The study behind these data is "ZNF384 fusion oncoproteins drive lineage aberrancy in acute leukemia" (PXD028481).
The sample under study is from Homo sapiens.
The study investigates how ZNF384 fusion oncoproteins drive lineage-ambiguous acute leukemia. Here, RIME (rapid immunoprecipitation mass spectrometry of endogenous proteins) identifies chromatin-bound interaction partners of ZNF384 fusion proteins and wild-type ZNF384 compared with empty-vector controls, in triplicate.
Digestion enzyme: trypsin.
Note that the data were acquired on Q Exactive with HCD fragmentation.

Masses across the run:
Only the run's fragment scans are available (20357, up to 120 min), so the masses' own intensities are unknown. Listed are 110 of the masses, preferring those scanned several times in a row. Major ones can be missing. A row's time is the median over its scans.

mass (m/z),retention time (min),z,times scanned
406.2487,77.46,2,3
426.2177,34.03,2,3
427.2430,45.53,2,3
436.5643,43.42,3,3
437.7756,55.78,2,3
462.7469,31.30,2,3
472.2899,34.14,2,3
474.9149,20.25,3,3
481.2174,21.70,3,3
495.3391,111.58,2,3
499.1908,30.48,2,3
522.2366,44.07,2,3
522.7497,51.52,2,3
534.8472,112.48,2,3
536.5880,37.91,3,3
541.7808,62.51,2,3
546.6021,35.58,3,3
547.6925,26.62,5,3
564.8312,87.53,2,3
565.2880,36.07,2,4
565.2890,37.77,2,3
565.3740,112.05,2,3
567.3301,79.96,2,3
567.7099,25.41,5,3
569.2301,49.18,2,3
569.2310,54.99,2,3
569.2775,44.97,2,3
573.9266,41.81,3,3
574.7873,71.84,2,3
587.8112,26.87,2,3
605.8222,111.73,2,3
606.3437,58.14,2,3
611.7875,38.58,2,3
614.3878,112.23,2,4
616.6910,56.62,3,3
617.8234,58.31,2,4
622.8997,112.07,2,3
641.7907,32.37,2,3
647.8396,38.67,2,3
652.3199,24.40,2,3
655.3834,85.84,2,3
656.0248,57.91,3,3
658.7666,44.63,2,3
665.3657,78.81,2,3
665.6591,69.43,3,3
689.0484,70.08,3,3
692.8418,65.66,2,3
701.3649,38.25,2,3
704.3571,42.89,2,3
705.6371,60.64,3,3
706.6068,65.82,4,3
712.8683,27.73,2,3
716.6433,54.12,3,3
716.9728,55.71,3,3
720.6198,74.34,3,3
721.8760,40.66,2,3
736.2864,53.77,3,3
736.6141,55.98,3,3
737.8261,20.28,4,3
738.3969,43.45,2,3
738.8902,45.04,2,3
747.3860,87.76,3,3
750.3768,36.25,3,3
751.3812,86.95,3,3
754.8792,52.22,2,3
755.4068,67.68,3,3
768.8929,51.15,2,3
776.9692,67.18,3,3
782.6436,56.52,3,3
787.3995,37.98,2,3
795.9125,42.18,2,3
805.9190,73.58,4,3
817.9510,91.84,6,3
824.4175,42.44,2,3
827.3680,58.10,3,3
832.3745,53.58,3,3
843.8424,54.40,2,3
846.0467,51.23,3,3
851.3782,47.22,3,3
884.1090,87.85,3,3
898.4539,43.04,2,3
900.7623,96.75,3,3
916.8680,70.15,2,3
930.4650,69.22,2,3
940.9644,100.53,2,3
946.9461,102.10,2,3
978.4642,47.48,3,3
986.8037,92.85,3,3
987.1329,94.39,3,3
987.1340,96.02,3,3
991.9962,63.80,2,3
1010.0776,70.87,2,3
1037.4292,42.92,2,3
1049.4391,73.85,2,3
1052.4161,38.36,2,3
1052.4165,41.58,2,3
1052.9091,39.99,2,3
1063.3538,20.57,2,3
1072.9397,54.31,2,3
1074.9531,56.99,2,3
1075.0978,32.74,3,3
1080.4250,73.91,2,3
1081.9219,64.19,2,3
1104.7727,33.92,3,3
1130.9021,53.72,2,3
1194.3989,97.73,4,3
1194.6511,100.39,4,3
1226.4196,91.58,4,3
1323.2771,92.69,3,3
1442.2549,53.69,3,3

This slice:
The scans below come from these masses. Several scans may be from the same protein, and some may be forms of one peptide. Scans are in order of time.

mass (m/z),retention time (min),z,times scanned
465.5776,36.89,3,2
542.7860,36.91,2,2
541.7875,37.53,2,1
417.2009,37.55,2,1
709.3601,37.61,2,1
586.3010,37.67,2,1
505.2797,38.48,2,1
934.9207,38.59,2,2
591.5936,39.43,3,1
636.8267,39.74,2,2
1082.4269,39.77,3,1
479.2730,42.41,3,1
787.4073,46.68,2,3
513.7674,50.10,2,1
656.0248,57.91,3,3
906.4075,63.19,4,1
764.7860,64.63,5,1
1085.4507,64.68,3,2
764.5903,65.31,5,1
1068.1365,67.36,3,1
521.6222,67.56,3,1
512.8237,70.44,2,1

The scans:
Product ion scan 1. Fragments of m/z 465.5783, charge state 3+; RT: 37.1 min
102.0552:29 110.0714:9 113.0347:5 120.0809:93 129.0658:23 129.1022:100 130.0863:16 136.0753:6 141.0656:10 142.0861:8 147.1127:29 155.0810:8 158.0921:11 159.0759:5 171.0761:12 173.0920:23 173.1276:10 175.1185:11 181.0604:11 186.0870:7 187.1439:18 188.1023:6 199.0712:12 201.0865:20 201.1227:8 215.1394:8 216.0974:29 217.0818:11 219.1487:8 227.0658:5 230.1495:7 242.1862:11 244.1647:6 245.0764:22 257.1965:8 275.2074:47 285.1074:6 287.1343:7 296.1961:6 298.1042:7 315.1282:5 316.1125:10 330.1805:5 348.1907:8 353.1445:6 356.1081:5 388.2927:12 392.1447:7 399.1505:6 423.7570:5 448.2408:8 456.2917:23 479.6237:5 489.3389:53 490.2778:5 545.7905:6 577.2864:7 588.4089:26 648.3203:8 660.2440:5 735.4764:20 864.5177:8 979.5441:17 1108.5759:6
Peak assignments: 147.1127 -> y1, 275.2074 -> y2, 388.2927 -> y3, 489.3389 -> y4, 588.4089 -> y5, 735.4764 -> y6, 864.5177 -> y7, 979.5441 -> y8, 490.2778 -> y8++, 216.0974 -> b2, 287.1343 -> b3, 660.2440 -> b6, 129.1022 -> y1-H2O, 130.0863 -> y1-NH3, 257.1965 -> y2-H2O, 423.7570 -> y7-H2O++, 545.7905 -> y9-H2O++, 199.0712 -> b2-NH3, 399.1505 -> b4-NH3, 188.1023 -> a2, 158.0921 -> internal NA-CO, 173.0920 -> internal AE-CO, 173.1276 -> internal VT-CO, 186.0870 -> internal NA, 187.1439 -> internal TI-CO, 201.0865 -> internal AE, 201.1227 -> internal VT, 215.1394 -> internal TI, 217.0818 -> internal EN[Deamidated]-CO, 227.0658 -> internal EN[Deamidated]-H2O, 242.1862 -> internal IK, 245.0764 -> internal EN[Deamidated], 298.1042 -> internal AEN[Deamidated]-H2O, 315.1282 -> internal NAE, 316.1125 -> internal AEN[Deamidated], 330.1805 -> internal FVT-H2O, 348.1907 -> internal FVT, 392.1447 -> internal N[Deamidated]EF, 102.0552 -> E immonium, 120.0809 -> F immonium
Peptide: TNAEN[Deamidated]EFVTIKK (near certain, 99%)

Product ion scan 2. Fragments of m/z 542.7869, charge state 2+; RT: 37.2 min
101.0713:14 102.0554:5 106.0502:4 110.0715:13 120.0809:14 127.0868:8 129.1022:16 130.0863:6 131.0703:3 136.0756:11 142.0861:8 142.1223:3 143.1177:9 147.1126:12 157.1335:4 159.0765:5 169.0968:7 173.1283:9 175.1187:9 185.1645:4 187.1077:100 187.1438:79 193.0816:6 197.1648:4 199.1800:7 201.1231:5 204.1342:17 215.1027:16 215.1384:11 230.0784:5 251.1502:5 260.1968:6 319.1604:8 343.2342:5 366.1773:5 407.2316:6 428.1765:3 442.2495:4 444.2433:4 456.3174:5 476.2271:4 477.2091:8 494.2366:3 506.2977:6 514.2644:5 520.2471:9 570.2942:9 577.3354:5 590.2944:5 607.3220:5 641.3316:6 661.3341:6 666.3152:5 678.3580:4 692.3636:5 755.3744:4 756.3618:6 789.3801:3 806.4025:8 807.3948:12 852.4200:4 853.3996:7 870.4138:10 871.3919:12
Peak assignments: 106.0502 -> y1, 193.0816 -> y2, 514.2644 -> y5, 215.1384 -> b2, 852.4200 -> y8-H2O, 853.3996 -> y8-NH3, 187.1438 -> a2, 366.1773 -> internal VEH, 494.2366 -> internal QVEH, 101.0713 -> Q immonium, 102.0554 -> E immonium, 110.0715 -> H immonium
Peptide: TIQVEHLASS (toss-up, 40%); else LDKSFSM[Oxidation]IK (long shot, 10%)
The evidence is split between these peptides.

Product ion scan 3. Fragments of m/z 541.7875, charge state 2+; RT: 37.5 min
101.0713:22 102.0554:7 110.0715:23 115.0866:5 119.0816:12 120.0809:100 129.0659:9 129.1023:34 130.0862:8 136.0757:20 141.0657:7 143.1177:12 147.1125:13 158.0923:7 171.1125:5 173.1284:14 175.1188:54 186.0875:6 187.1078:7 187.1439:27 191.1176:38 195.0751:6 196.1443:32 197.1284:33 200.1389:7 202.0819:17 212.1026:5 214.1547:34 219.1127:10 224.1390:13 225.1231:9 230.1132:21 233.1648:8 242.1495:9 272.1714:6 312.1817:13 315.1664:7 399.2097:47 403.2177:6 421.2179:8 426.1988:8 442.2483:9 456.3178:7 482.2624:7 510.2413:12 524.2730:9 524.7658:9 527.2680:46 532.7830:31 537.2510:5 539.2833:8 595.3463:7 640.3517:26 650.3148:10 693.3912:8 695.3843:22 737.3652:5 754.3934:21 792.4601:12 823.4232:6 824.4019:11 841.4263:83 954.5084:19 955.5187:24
Peak assignments: 175.1188 -> y1, 399.2097 -> y3, 527.2680 -> y4, 640.3517 -> y5, 754.3934 -> y6, 841.4263 -> y7, 421.2179 -> y7++, 954.5084 -> y8, 242.1495 -> b2, 158.0923 -> y1-NH3, 510.2413 -> y4-NH3, 737.3652 -> y6-NH3, 823.4232 -> y7-H2O, 824.4019 -> y7-NH3, 224.1390 -> b2-H2O, 225.1231 -> b2-NH3, 426.1988 -> b4-NH3, 539.2833 -> b5-NH3, 101.0713 -> a1, 214.1547 -> a2, 532.7830 -> prec-H2O++, 202.0819 -> internal SN, 315.1664 -> internal LSN, 110.0715 -> H immonium
Peptide: QLSNLQSHR (near certain, 99%)

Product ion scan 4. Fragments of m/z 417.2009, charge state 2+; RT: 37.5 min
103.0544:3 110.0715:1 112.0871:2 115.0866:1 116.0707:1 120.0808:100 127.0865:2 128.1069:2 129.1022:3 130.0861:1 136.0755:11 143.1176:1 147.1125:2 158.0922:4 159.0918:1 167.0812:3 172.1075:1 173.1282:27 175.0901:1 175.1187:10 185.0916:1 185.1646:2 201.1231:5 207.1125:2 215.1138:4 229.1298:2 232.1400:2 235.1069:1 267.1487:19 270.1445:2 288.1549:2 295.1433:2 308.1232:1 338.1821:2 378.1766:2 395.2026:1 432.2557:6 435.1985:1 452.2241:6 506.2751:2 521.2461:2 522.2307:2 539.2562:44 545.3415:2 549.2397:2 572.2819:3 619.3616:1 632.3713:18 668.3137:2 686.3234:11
Peak assignments: 175.1187 -> y1, 232.1400 -> y2, 395.2026 -> y3, 452.2241 -> y4, 539.2562 -> y5, 686.3234 -> y6, 295.1433 -> b2, 158.0922 -> y1-NH3, 215.1138 -> y2-NH3, 378.1766 -> y3-NH3, 435.1985 -> y4-NH3, 521.2461 -> y5-H2O, 522.2307 -> y5-NH3, 668.3137 -> y6-H2O, 267.1487 -> a2, 207.1125 -> internal FS-CO, 235.1069 -> internal FS, 308.1232 -> internal SGY, 112.0871 -> R-NH3 immonium, 120.0808 -> F immonium, 136.0755 -> Y immonium
Peptide: FFSGYGR (near certain, 99%)
Probable second peptide in the scan: SISISVAR (2+), giving 201.1231 -> b2, 288.1549 -> b3, 432.2557 -> y4, 545.3415 -> y5, 632.3713 -> y6

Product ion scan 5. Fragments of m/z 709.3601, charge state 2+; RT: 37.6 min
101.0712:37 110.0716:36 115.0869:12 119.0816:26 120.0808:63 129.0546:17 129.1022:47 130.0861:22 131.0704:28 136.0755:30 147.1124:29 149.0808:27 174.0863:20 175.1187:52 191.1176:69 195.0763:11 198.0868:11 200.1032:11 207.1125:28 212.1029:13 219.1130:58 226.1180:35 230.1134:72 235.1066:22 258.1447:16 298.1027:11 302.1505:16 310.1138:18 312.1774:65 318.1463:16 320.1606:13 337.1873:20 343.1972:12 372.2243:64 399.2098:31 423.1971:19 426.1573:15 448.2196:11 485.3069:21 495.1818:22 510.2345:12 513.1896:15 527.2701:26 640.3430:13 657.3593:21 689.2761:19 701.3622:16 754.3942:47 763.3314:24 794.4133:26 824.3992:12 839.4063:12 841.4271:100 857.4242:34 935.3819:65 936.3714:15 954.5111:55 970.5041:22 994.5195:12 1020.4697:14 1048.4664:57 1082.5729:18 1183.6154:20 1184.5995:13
Peak assignments: none made
Peptide: not identified

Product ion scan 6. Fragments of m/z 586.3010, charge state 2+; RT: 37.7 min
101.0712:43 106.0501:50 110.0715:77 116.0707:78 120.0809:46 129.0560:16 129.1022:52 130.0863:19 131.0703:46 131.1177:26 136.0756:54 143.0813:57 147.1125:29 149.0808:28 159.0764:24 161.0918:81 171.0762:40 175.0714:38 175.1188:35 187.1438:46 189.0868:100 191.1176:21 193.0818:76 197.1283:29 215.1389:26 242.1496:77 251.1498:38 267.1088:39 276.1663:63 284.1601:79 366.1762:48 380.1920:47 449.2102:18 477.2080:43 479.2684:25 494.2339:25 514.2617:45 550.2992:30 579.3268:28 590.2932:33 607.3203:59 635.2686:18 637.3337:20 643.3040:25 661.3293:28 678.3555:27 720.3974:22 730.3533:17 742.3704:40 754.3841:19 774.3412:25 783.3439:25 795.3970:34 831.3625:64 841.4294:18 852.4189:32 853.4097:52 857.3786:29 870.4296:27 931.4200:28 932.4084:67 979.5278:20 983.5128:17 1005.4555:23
Peak assignments: 106.0501 -> y1, 193.0818 -> y2, 514.2617 -> y5, 643.3040 -> y6, 742.3704 -> y7, 870.4296 -> y8, 983.5128 -> y9, 189.0868 -> b2, 795.3970 -> b7, 979.5278 -> b9, 175.0714 -> y2-H2O, 852.4189 -> y8-H2O, 853.4097 -> y8-NH3, 171.0762 -> b2-H2O, 284.1601 -> b3-H2O, 161.0918 -> a2, 366.1762 -> internal VEH, 380.1920 -> internal EHL, 494.2339 -> internal QVEH, 101.0712 -> Q immonium, 110.0715 -> H immonium
Peptide: STIQVEHLASS (near certain, 99%)

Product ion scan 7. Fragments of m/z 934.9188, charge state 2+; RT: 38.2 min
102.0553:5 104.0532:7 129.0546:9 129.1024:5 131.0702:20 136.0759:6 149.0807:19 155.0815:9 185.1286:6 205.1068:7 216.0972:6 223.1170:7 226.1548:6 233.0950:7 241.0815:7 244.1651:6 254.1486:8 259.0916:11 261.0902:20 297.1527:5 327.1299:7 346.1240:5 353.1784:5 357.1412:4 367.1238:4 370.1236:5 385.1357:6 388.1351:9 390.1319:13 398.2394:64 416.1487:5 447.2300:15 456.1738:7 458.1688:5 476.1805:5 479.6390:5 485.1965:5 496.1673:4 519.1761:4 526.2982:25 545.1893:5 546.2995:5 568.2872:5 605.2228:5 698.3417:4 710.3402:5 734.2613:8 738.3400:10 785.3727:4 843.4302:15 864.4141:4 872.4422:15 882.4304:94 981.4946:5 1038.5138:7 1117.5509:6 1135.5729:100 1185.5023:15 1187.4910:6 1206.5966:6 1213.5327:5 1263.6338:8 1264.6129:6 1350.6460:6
Peak assignments: 244.1651 -> y2, 398.2394 -> y4, 526.2982 -> y6, 698.3417 -> y8, 785.3727 -> y9, 882.4304 -> y10, 981.4946 -> y11, 1038.5138 -> y12, 1135.5729 -> y13, 568.2872 -> y13++, 1206.5966 -> y14, 1263.6338 -> y15, 1350.6460 -> y16, 261.0902 -> b2, 390.1319 -> b3, 519.1761 -> b4, 734.2613 -> b7, 129.1024 -> y1-H2O, 226.1548 -> y2-H2O, 864.4141 -> y10-H2O, 1117.5509 -> y13-H2O, 233.0950 -> a2, 155.0815 -> internal PG, 216.0972 -> internal SGA, 241.0815 -> internal EE-H2O, 254.1486 -> internal PGV, 259.0916 -> internal EE, 346.1240 -> internal EES, 357.1412 -> internal PSGN[Deamidated], 370.1236 -> internal EEE-H2O, 388.1351 -> internal EEE, 485.1965 -> internal PSGN[Deamidated]GA, 102.0553 -> E immonium, 104.0532 -> M immonium
Peptide: MEEESGAPGVPSGN[Deamidated]GAPGPK (near certain, 98%)

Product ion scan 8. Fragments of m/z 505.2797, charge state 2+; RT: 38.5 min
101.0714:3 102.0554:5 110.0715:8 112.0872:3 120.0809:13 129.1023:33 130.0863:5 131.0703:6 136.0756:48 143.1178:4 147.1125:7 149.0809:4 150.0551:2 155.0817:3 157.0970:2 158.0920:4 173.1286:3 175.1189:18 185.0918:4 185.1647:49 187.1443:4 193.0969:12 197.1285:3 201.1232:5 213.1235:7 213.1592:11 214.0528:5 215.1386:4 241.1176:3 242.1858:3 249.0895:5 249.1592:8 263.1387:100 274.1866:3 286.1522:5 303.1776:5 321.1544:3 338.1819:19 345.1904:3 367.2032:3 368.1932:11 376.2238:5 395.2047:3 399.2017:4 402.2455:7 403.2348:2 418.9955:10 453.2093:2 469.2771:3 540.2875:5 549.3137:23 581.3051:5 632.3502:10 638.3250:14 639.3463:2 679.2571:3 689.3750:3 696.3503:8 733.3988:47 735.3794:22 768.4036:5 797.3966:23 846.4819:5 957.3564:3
Peak assignments: 175.1189 -> y1, 303.1776 -> y2, 402.2455 -> y3, 549.3137 -> y4, 696.3503 -> y5, 797.3966 -> y6, 399.2017 -> y6++, 213.1592 -> b2, 158.0920 -> y1-NH3, 286.1522 -> y2-NH3, 632.3502 -> y5-CH4SO, 733.3988 -> y6-CH4SO, 367.2032 -> y6-CH4SO++, 846.4819 -> y7-CH4SO, 689.3750 -> b6-H2O, 185.1647 -> a2, 101.0714 -> Q immonium, 112.0872 -> R-NH3 immonium, 120.0809 -> F immonium
Peptide: VITM[Oxidation]FVQR (near certain, 99%)

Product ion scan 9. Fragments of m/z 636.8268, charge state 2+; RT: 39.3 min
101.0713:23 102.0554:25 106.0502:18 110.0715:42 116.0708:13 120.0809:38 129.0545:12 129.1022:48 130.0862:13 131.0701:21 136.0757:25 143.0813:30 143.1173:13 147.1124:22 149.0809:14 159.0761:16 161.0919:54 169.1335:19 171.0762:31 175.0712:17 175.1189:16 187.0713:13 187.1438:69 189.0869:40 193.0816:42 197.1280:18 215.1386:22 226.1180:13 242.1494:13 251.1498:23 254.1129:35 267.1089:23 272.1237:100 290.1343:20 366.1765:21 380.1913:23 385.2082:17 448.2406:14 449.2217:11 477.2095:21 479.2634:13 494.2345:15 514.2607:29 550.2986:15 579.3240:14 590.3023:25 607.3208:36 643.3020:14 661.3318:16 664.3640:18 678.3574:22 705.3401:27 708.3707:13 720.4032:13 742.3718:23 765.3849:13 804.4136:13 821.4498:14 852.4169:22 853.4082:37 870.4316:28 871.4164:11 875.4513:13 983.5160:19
Relative to scan 6, the neutral mass is about 101.05 Da heavier. Shared peaks include that scan's y1, y2, y5, y6, y7, y8 and y9. Shifted by that mass: that scan's b2 to 290.1343 (b3 here).
Peak assignments: 106.0502 -> y1, 193.0816 -> y2, 514.2607 -> y5, 643.3020 -> y6, 742.3718 -> y7, 870.4316 -> y8, 983.5160 -> y9, 189.0869 -> b2, 290.1343 -> b3, 175.0712 -> y2-H2O, 852.4169 -> y8-H2O, 853.4082 -> y8-NH3, 171.0762 -> b2-H2O, 272.1237 -> b3-H2O, 385.2082 -> b4-H2O, 161.0919 -> a2, 366.1765 -> internal VEH, 380.1913 -> internal EHL, 479.2634 -> internal VEHL, 494.2345 -> internal QVEH, 101.0713 -> Q immonium, 102.0554 -> E immonium, 110.0715 -> H immonium
Peptide: TSTIQVEHLASS (near certain, 99%)

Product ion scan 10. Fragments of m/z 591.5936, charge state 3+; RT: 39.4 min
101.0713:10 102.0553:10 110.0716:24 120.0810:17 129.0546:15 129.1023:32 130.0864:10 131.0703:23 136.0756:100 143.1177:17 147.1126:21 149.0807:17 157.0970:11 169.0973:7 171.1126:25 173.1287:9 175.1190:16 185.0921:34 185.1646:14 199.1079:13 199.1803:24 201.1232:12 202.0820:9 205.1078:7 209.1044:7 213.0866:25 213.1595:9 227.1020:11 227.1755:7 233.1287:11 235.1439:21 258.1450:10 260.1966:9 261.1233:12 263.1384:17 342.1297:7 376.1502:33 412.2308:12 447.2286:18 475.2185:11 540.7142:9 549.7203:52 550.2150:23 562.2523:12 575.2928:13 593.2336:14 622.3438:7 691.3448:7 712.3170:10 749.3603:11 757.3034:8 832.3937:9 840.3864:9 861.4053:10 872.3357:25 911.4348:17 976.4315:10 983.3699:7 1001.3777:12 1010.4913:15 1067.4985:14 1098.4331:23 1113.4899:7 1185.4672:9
Peak assignments: 147.1126 -> y1, 412.2308 -> y3, 757.3034 -> y6, 872.3357 -> y7, 1001.3777 -> y8, 1098.4331 -> y9, 549.7203 -> y9++, 1185.4672 -> y10, 593.2336 -> y10++, 213.0866 -> b2, 376.1502 -> b3, 475.2185 -> b4, 129.1023 -> y1-H2O, 130.0864 -> y1-NH3, 258.1450 -> y2-NH3, 983.3699 -> y8-H2O, 540.7142 -> y9-H2O++, 185.0921 -> a2, 173.1287 -> internal LS-CO, 185.1646 -> internal VL-CO, 199.1079 -> internal PE-CO, 201.1232 -> internal LS, 213.1595 -> internal VL, 227.1020 -> internal PE, 233.1287 -> internal PY-CO, 235.1439 -> internal YV-CO, 261.1233 -> internal PY, 263.1384 -> internal YV, 342.1297 -> internal PED, 101.0713 -> Q immonium, 102.0553 -> E immonium, 110.0716 -> H immonium, 136.0756 -> Y immonium
Peptide: DPYVLSPEDDDDHQK (near certain, 99%)

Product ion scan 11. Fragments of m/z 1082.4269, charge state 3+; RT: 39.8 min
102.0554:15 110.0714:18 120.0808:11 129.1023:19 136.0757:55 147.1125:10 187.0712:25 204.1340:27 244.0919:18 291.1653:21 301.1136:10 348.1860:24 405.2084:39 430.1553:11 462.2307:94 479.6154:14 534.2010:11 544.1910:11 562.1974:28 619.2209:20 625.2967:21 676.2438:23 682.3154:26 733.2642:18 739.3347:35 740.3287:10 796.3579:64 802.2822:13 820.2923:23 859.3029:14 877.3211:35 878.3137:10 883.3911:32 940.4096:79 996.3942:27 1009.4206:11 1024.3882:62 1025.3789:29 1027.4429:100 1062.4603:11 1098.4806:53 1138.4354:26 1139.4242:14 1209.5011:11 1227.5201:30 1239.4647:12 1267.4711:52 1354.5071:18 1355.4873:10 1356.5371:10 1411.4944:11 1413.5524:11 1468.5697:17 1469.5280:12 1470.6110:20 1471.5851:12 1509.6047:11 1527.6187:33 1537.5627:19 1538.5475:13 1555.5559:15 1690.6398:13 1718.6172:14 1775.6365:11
Peak assignments: none made
Peptide: none found

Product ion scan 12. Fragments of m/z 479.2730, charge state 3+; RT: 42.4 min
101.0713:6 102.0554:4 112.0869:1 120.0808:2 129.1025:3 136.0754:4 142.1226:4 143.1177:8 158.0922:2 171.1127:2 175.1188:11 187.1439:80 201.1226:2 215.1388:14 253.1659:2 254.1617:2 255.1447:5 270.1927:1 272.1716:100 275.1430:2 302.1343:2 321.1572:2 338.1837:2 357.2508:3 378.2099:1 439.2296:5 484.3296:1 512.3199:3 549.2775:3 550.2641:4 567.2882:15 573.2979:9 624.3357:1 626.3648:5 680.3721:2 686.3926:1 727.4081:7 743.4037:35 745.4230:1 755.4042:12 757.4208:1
Peak assignments: 175.1188 -> y1, 272.1716 -> y2, 255.1447 -> b5++, 158.0922 -> y1-NH3, 254.1617 -> y2-H2O, 626.3648 -> internal PRASLT, 112.0869 -> R-NH3 immonium
Peptide: SPPRASLTRTPPR (likely, 80%)

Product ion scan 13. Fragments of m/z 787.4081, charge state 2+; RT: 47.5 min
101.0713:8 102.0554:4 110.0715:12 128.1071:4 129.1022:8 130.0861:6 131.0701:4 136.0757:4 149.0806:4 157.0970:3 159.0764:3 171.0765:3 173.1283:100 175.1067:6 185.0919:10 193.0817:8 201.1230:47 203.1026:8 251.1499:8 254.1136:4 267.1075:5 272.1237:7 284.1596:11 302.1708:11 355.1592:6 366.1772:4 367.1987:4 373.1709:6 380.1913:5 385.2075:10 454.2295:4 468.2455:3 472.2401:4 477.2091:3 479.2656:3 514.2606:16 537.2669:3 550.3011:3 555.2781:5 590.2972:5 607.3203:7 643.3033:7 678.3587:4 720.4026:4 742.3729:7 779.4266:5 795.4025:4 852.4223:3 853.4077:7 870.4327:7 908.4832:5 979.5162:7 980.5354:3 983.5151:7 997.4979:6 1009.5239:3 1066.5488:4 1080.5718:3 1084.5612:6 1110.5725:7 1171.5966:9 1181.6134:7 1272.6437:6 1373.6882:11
Against scan 9, the neutral mass is about 301.16 Da heavier. Shared peaks include scan 9's y2, y5, y6, y7, y8 and y9.
Peak assignments: 193.0817 -> y2, 514.2606 -> y5, 643.3033 -> y6, 742.3729 -> y7, 870.4327 -> y8, 983.5151 -> y9, 1084.5612 -> y10, 1171.5966 -> y11, 1272.6437 -> y12, 1373.6882 -> y13, 201.1230 -> b2, 302.1708 -> b3, 852.4223 -> y8-H2O, 853.4077 -> y8-NH3, 1066.5488 -> y10-H2O, 284.1596 -> b3-H2O, 385.2075 -> b4-H2O, 472.2401 -> b5-H2O, 590.2972 -> b11-H2O++, 173.1283 -> a2, 159.0764 -> internal AS, 175.1067 -> internal TT-CO, 185.0919 -> internal TT-H2O, 203.1026 -> internal TT, 251.1499 -> internal HL, 267.1075 -> internal EH, 366.1772 -> internal VEH, 380.1913 -> internal EHL, 101.0713 -> Q immonium, 102.0554 -> E immonium, 110.0715 -> H immonium
Peptide: TVTTSTIQVEHLASS (near certain, 99%)

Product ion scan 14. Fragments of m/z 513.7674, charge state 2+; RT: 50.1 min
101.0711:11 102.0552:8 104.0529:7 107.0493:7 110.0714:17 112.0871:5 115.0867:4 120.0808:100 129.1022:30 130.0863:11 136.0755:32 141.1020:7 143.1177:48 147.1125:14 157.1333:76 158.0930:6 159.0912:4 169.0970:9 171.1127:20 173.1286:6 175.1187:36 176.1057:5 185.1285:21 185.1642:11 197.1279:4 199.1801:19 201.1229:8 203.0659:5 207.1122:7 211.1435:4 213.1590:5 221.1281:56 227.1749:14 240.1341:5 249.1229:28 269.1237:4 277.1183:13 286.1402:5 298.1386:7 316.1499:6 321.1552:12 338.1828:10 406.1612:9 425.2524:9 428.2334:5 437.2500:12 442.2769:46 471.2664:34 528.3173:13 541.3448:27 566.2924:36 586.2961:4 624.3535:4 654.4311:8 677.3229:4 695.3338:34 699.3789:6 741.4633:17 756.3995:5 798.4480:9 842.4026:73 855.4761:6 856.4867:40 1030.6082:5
Peak assignments: 175.1187 -> y1, 338.1828 -> y2, 437.2500 -> y3, 566.2924 -> y4, 695.3338 -> y5, 842.4026 -> y6, 185.1285 -> b2, 158.0930 -> y1-NH3, 321.1552 -> y2-NH3, 677.3229 -> y5-H2O, 157.1333 -> a2, 249.1229 -> internal FE-CO, 277.1183 -> internal FE, 406.1612 -> internal FEE, 102.0552 -> E immonium, 112.0871 -> R-NH3 immonium, 120.0808 -> F immonium, 136.0755 -> Y immonium
Peptide: AIFEEVYR (near certain, 99%)
Probable second peptide in the scan: AVDSLVPIGR (2+), giving 171.1127 -> b2, 286.1402 -> b3, 442.2769 -> y4, 541.3448 -> y5, 654.4311 -> y6, 741.4633 -> y7, 856.4867 -> y8

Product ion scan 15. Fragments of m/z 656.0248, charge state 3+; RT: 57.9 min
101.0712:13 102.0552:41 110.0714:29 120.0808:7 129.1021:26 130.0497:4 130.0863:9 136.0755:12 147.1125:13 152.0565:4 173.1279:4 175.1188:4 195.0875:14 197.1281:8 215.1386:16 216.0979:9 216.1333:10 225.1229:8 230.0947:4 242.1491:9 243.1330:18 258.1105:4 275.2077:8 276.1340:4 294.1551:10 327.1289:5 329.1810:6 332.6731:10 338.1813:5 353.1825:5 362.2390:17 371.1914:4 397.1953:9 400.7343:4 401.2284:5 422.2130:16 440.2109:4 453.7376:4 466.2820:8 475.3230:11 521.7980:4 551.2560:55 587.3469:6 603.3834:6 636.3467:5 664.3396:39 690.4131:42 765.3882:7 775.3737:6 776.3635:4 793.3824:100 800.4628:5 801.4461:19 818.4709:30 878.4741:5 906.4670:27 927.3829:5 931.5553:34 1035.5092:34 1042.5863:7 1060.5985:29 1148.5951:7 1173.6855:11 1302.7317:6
Peak assignments: 147.1125 -> y1, 275.2077 -> y2, 362.2390 -> y3, 475.3230 -> y4, 603.3834 -> y5, 690.4131 -> y6, 818.4709 -> y7, 931.5553 -> y8, 466.2820 -> y8++, 1060.5985 -> y9, 1173.6855 -> y10, 587.3469 -> y10++, 1302.7317 -> y11, 195.0875 -> b2, 294.1551 -> b3, 422.2130 -> b4, 551.2560 -> b5, 276.1340 -> b5++, 664.3396 -> b6, 332.6731 -> b6++, 793.3824 -> b7, 397.1953 -> b7++, 906.4670 -> b8, 453.7376 -> b8++, 1035.5092 -> b9, 1148.5951 -> b10, 129.1021 -> y1-H2O, 130.0863 -> y1-NH3, 800.4628 -> y7-H2O, 801.4461 -> y7-NH3, 400.7343 -> y7-H2O++, 401.2284 -> y7-NH3++, 1042.5863 -> y9-H2O, 521.7980 -> y9-H2O++, 775.3737 -> b7-H2O, 776.3635 -> b7-NH3, 636.3467 -> a6, 765.3882 -> a7, 878.4741 -> a8, 215.1386 -> internal EL-CO, 216.0979 -> internal QS, 216.1333 -> internal SK, 225.1229 -> internal EL-H2O, 242.1491 -> internal LQ, 243.1330 -> internal EL, 258.1105 -> internal QE, 329.1810 -> internal LQS, 353.1825 -> internal QEL-H2O, 371.1914 -> internal QEL, 101.0712 -> Q immonium, 102.0552 -> E immonium, 110.0714 -> H immonium
Peptide: HGVQELEIELQSQLSKK (near certain, 99%)

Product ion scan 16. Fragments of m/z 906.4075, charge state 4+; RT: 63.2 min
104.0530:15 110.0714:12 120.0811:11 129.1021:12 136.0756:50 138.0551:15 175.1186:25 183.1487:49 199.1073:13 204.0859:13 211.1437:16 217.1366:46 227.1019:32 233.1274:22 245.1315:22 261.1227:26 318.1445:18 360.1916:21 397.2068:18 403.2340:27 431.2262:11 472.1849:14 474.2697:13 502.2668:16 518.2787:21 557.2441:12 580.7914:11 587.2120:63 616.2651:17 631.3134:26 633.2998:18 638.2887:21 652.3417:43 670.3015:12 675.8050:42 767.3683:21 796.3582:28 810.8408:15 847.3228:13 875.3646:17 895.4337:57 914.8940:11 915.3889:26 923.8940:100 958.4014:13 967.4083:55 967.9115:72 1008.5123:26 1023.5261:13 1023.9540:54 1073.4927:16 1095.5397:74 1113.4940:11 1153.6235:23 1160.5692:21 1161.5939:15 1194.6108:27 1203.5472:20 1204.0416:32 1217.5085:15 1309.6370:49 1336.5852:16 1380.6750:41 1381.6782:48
Peak assignments: 175.1186 -> y1, 652.3417 -> y5, 767.3683 -> y6, 1023.5261 -> y8, 1160.5692 -> y9, 580.7914 -> y9++, 810.8408 -> y13++, 875.3646 -> y14++, 923.8940 -> y15++, 616.2651 -> y15+++, 967.4083 -> y16++, 1023.9540 -> y17++, 1073.4927 -> y18++, 1203.5472 -> y20++, 245.1315 -> b2, 631.3134 -> b6, 1217.5085 -> b11, 914.8940 -> y15-H2O++, 915.3889 -> y15-NH3++, 958.4014 -> y16-H2O++, 217.1366 -> a2, 360.1916 -> internal PYV, 397.2068 -> internal GLPE, 472.1849 -> internal PEMN, 587.2120 -> internal PEMND, 104.0530 -> M immonium, 110.0714 -> H immonium, 136.0756 -> Y immonium, 967.9115 -> y16++ iso1, 1204.0416 -> y20++ iso1
Peptide: MLESGLPEMNDPYVLSPEDDDDHQKDGK[Formyl]TYR (long shot, 35%)

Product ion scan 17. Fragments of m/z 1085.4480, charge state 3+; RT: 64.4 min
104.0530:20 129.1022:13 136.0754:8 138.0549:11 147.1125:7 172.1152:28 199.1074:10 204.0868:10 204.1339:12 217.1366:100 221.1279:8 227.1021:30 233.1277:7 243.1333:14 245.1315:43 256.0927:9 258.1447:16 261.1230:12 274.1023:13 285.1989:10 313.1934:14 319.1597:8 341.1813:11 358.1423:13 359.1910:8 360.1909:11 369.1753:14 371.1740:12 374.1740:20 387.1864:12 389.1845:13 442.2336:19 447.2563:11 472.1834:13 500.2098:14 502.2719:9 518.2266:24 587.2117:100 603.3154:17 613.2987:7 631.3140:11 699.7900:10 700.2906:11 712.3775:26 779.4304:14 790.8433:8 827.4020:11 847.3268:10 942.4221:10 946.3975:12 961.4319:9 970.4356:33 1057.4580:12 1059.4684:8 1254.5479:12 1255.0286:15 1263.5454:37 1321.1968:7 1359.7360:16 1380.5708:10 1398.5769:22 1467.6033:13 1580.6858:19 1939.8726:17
Peak assignments: 147.1125 -> y1, 204.1339 -> y2, 319.1597 -> y3, 447.2563 -> y4, 712.3775 -> y6, 827.4020 -> y7, 942.4221 -> y8, 1057.4580 -> y9, 1398.5769 -> y12, 699.7900 -> y12++, 245.1315 -> b2, 374.1740 -> b3, 518.2266 -> b5, 631.3140 -> b6, 129.1022 -> y1-H2O, 1380.5708 -> y12-H2O, 1467.6033 -> y13-H3PO4, 1580.6858 -> y14-H3PO4, 790.8433 -> y14-H3PO4++, 1939.8726 -> y17-H3PO4, 1263.5454 -> y22-H3PO4++, 613.2987 -> b6-H2O, 970.4356 -> b9-H2O, 217.1366 -> a2, 603.3154 -> a6, 199.1074 -> internal PE-CO, 227.1021 -> internal PE, 233.1277 -> internal PY-CO, 243.1333 -> internal LE, 256.0927 -> internal ESG-H2O, 258.1447 -> internal SGL, 261.1230 -> internal PY, 274.1023 -> internal ESG, 358.1423 -> internal PEM, 360.1909 -> internal PYV, 387.1864 -> internal LESG, 472.1834 -> internal PEMN, 587.2117 -> internal PEMND, 104.0530 -> M immonium, 136.0754 -> Y immonium, 700.2906 -> y12++ iso1
Peptide: MLESGLPEMNDPYVLS[Phospho]PEDDDDHQKDGK (very likely, 90%)

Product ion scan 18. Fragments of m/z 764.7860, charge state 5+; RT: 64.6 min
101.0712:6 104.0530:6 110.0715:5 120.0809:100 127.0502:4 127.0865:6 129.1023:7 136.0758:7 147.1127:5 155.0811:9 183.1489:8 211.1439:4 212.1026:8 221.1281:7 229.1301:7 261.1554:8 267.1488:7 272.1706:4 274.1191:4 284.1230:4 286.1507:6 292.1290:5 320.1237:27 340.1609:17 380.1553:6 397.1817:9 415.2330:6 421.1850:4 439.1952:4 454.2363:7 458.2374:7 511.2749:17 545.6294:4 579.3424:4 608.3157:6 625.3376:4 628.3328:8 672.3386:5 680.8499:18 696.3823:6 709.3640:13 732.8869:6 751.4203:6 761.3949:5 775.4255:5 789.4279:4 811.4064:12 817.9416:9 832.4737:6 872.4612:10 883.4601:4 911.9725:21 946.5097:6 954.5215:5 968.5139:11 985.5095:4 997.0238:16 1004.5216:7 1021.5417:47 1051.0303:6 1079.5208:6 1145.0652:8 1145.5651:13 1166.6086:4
Peak assignments: 147.1127 -> y1, 261.1554 -> y2, 625.3376 -> y5, 696.3823 -> y6, 811.4064 -> y7, 1021.5417 -> y9, 511.2749 -> y9++, 680.8499 -> y13++, 454.2363 -> y13+++, 709.3640 -> y14++, 883.4601 -> y27+++, 320.1237 -> b3, 1051.0303 -> b20++, 1145.0652 -> b22++, 129.1023 -> y1-H2O, 608.3157 -> y5-NH3, 1004.5216 -> y9-NH3, 672.3386 -> y13-NH3++, 292.1290 -> a3, 127.0865 -> internal GP-CO, 155.0811 -> internal GP, 183.1489 -> internal LP-CO, 211.1439 -> internal LP, 212.1026 -> internal GPG, 286.1507 -> internal ER, 340.1609 -> internal PGGQ, 101.0712 -> Q immonium, 104.0530 -> M immonium, 110.0715 -> H immonium, 120.0809 -> F immonium, 1145.5651 -> b22++ iso1
Peptide: GDFFPPERPQQLPHGLGGIGMGLGPGGQPIDANHLNK with an M+1 precursor (toss-up, 60%); else GDFFPPERPQQ[Deamidated]LPHGLGGIGMGLGPGGQPIDANHLNK (long shot, 10%); else GDFFPPERPQ[Deamidated]QLPHGLGGIGMGLGPGGQPIDANHLNK (long shot, 10%)

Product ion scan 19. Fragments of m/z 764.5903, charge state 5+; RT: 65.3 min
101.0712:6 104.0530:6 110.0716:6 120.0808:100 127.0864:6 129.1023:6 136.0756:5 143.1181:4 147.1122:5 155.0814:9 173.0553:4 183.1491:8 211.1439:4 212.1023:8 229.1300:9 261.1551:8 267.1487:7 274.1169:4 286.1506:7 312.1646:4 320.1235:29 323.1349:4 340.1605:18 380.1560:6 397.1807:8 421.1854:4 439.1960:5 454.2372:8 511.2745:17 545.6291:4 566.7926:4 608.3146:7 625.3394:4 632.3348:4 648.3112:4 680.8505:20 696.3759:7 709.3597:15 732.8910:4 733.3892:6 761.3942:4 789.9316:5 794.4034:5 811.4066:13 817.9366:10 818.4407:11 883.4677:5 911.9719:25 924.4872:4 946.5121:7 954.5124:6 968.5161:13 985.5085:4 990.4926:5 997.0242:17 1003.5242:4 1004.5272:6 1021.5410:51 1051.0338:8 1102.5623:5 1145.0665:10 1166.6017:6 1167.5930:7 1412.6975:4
Peak assignments: 147.1122 -> y1, 261.1551 -> y2, 625.3394 -> y5, 696.3759 -> y6, 811.4066 -> y7, 924.4872 -> y8, 1021.5410 -> y9, 511.2745 -> y9++, 680.8505 -> y13++, 454.2372 -> y13+++, 709.3597 -> y14++, 794.4034 -> y16++, 883.4677 -> y27+++, 173.0553 -> b2, 320.1235 -> b3, 1412.6975 -> b12, 1051.0338 -> b20++, 1145.0665 -> b22++, 129.1023 -> y1-H2O, 608.3146 -> y5-NH3, 1004.5272 -> y9-NH3, 566.7926 -> y10-NH3++, 127.0864 -> internal GP-CO, 155.0814 -> internal GP, 183.1491 -> internal LP-CO, 211.1439 -> internal LP, 212.1023 -> internal GPG, 286.1506 -> internal ER, 340.1605 -> internal PGGQ, 648.3112 -> internal PIDANH, 101.0712 -> Q immonium, 104.0530 -> M immonium, 110.0716 -> H immonium, 120.0808 -> F immonium
Peptide: GDFFPPERPQQLPHGLGGIGMGLGPGGQPIDANHLNK (very likely, 90%)

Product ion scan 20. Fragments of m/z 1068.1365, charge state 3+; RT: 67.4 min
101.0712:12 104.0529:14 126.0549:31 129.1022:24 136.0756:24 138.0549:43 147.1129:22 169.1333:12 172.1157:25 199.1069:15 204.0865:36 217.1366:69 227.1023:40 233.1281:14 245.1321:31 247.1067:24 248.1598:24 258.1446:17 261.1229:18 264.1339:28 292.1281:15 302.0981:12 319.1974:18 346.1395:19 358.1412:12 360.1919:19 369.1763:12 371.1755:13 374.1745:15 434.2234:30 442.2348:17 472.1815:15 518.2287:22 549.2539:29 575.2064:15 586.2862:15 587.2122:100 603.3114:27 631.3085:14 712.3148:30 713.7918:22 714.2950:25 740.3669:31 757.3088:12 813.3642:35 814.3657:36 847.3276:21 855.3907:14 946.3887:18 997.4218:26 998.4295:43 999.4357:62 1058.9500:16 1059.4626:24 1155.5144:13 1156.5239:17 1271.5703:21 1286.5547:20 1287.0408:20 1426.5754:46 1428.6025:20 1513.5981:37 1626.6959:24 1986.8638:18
Peak assignments: 147.1129 -> y1, 603.3114 -> y5, 740.3669 -> y6, 855.3907 -> y7, 1426.5754 -> y12, 713.7918 -> y12++, 1513.5981 -> y13, 757.3088 -> y13++, 1626.6959 -> y14, 1286.5547 -> y22++, 245.1321 -> b2, 374.1745 -> b3, 518.2287 -> b5, 631.3085 -> b6, 129.1022 -> y1-H2O, 586.2862 -> y5-NH3, 217.1366 -> a2, 258.1446 -> internal SGL, 358.1412 -> internal PEM, 360.1919 -> internal PYV, 587.2122 -> internal PEMND, 101.0712 -> Q immonium, 104.0529 -> M immonium, 136.0756 -> Y immonium, 714.2950 -> y12++ iso1
Peptide: MLESGLPEMNDPYVLSPEDDDDHQK[Formyl]DGK (toss-up, 40%)

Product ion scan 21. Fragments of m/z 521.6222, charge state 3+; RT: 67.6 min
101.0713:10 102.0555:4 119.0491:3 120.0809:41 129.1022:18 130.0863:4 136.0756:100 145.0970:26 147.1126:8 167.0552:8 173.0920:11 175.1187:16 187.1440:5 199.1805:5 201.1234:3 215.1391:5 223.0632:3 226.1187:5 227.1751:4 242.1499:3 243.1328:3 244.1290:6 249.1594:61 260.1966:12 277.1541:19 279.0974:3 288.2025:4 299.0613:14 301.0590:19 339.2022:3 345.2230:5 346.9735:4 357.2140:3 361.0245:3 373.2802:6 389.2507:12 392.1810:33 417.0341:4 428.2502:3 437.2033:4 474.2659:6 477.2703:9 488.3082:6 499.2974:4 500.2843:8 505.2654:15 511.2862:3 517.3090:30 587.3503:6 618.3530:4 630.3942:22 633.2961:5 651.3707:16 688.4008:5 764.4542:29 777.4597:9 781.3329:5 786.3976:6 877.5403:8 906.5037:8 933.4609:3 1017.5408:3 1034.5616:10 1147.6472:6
Peak assignments: 175.1187 -> y1, 288.2025 -> y2, 389.2507 -> y3, 517.3090 -> y4, 630.3942 -> y5, 777.4597 -> y6, 906.5037 -> y7, 1034.5616 -> y8, 1147.6472 -> y9, 173.0920 -> b2, 786.3976 -> b7, 933.4609 -> b8, 499.2974 -> y4-H2O, 500.2843 -> y4-NH3, 1017.5408 -> y8-NH3, 511.2862 -> b5-H2O, 145.0970 -> a2, 357.2140 -> internal DKL, 428.2502 -> internal ADKL, 101.0713 -> Q immonium, 102.0555 -> E immonium, 120.0809 -> F immonium
Peptide: TADKLQEFLQTLR (near certain, 99%)
Probable second peptide in the scan: YLIYDIIK (2+), giving 147.1126 -> y1, 260.1966 -> y2, 277.1541 -> b2, 373.2802 -> y3, 488.3082 -> y4, 651.3707 -> y5, 764.4542 -> y6, 877.5403 -> y7

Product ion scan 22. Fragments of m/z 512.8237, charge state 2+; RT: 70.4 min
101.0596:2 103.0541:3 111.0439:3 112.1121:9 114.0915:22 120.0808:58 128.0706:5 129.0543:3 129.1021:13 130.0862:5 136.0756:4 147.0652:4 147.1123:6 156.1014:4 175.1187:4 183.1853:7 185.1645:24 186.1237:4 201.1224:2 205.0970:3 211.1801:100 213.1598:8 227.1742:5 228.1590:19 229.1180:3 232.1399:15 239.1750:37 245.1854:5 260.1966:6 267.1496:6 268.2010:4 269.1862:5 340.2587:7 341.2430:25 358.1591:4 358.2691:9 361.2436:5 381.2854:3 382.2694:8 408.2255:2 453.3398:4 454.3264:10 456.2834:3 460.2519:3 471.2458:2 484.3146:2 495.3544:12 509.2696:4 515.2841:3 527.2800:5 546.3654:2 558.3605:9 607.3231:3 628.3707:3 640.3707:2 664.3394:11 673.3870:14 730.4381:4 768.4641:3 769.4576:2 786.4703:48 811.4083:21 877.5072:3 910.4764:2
Peak assignments: 147.1123 -> y1, 260.1966 -> y2, 456.2834 -> y8++, 484.3146 -> b4, 129.1021 -> y1-H2O, 130.0862 -> y1-NH3
Peptide: IKIEPSPLK (very likely, 90%)

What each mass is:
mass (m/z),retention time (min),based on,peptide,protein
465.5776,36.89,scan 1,TNAEN[Deamidated]EFVTIKK,KRT1 (or a close relative)
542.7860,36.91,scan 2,TIQVEHLASS (only a guess),"ZNF384, if the peptide is right"
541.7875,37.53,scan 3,QLSNLQSHR,ZNF384
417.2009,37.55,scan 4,FFSGYGR,SRSF6
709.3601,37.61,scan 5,no label,-
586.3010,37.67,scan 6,STIQVEHLASS,ZNF384
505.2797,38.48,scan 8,VITM[Oxidation]FVQR,XRCC5
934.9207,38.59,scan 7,MEEESGAPGVPSGN[Deamidated]GAPGPK,HNRNPM
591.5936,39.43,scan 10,DPYVLSPEDDDDHQK,ZNF384
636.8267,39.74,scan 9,TSTIQVEHLASS,ZNF384
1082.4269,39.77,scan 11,no label,-
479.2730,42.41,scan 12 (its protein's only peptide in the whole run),SPPRASLTRTPPR (uncertain),"Putative uncharacterized protein ENSP00000383309 (A8MUU9), if the peptide is right (rests on one peptide)"
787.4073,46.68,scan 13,TVTTSTIQVEHLASS,ZNF384
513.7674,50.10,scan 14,AIFEEVYR,WDR76
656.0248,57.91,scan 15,HGVQELEIELQSQLSKK,KRT9 (or a close relative)
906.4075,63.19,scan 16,MLESGLPEMNDPYVLSPEDDDDHQKDGK[Formyl]TYR (only a guess),"ZNF384, if the peptide is right"
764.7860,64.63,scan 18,GDFFPPERPQQLPHGLGGIGMGLGPGGQPIDANHLNK with an M+1 precursor (uncertain),"HNRNPM, if the peptide is right"
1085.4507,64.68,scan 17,MLESGLPEMNDPYVLS[Phospho]PEDDDDHQKDGK,ZNF384
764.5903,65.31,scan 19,GDFFPPERPQQLPHGLGGIGMGLGPGGQPIDANHLNK,HNRNPM
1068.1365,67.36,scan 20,MLESGLPEMNDPYVLSPEDDDDHQK[Formyl]DGK (only a guess),"ZNF384, if the peptide is right"
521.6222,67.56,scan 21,TADKLQEFLQTLR,FANCI
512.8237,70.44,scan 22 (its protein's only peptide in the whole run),IKIEPSPLK,BRD10 (rests on one peptide)

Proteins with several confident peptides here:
- Scans 3, 6, 9, 10, 13 and 17: 6 peptides of Zinc finger protein 384 (ZNF384, Q8TF68). These scans cover residues 199-226, 386-394 and 563-577 of its 577 residues. Scans 2, 16 and 20 may belong here too.
- Scans 7 and 19: 2 peptides of Heterogeneous nuclear ribonucleoprotein M (HNRNPM, P52272). These scans cover residues 18-37 and 286-322 of its 730 residues. Scan 18 may belong here too.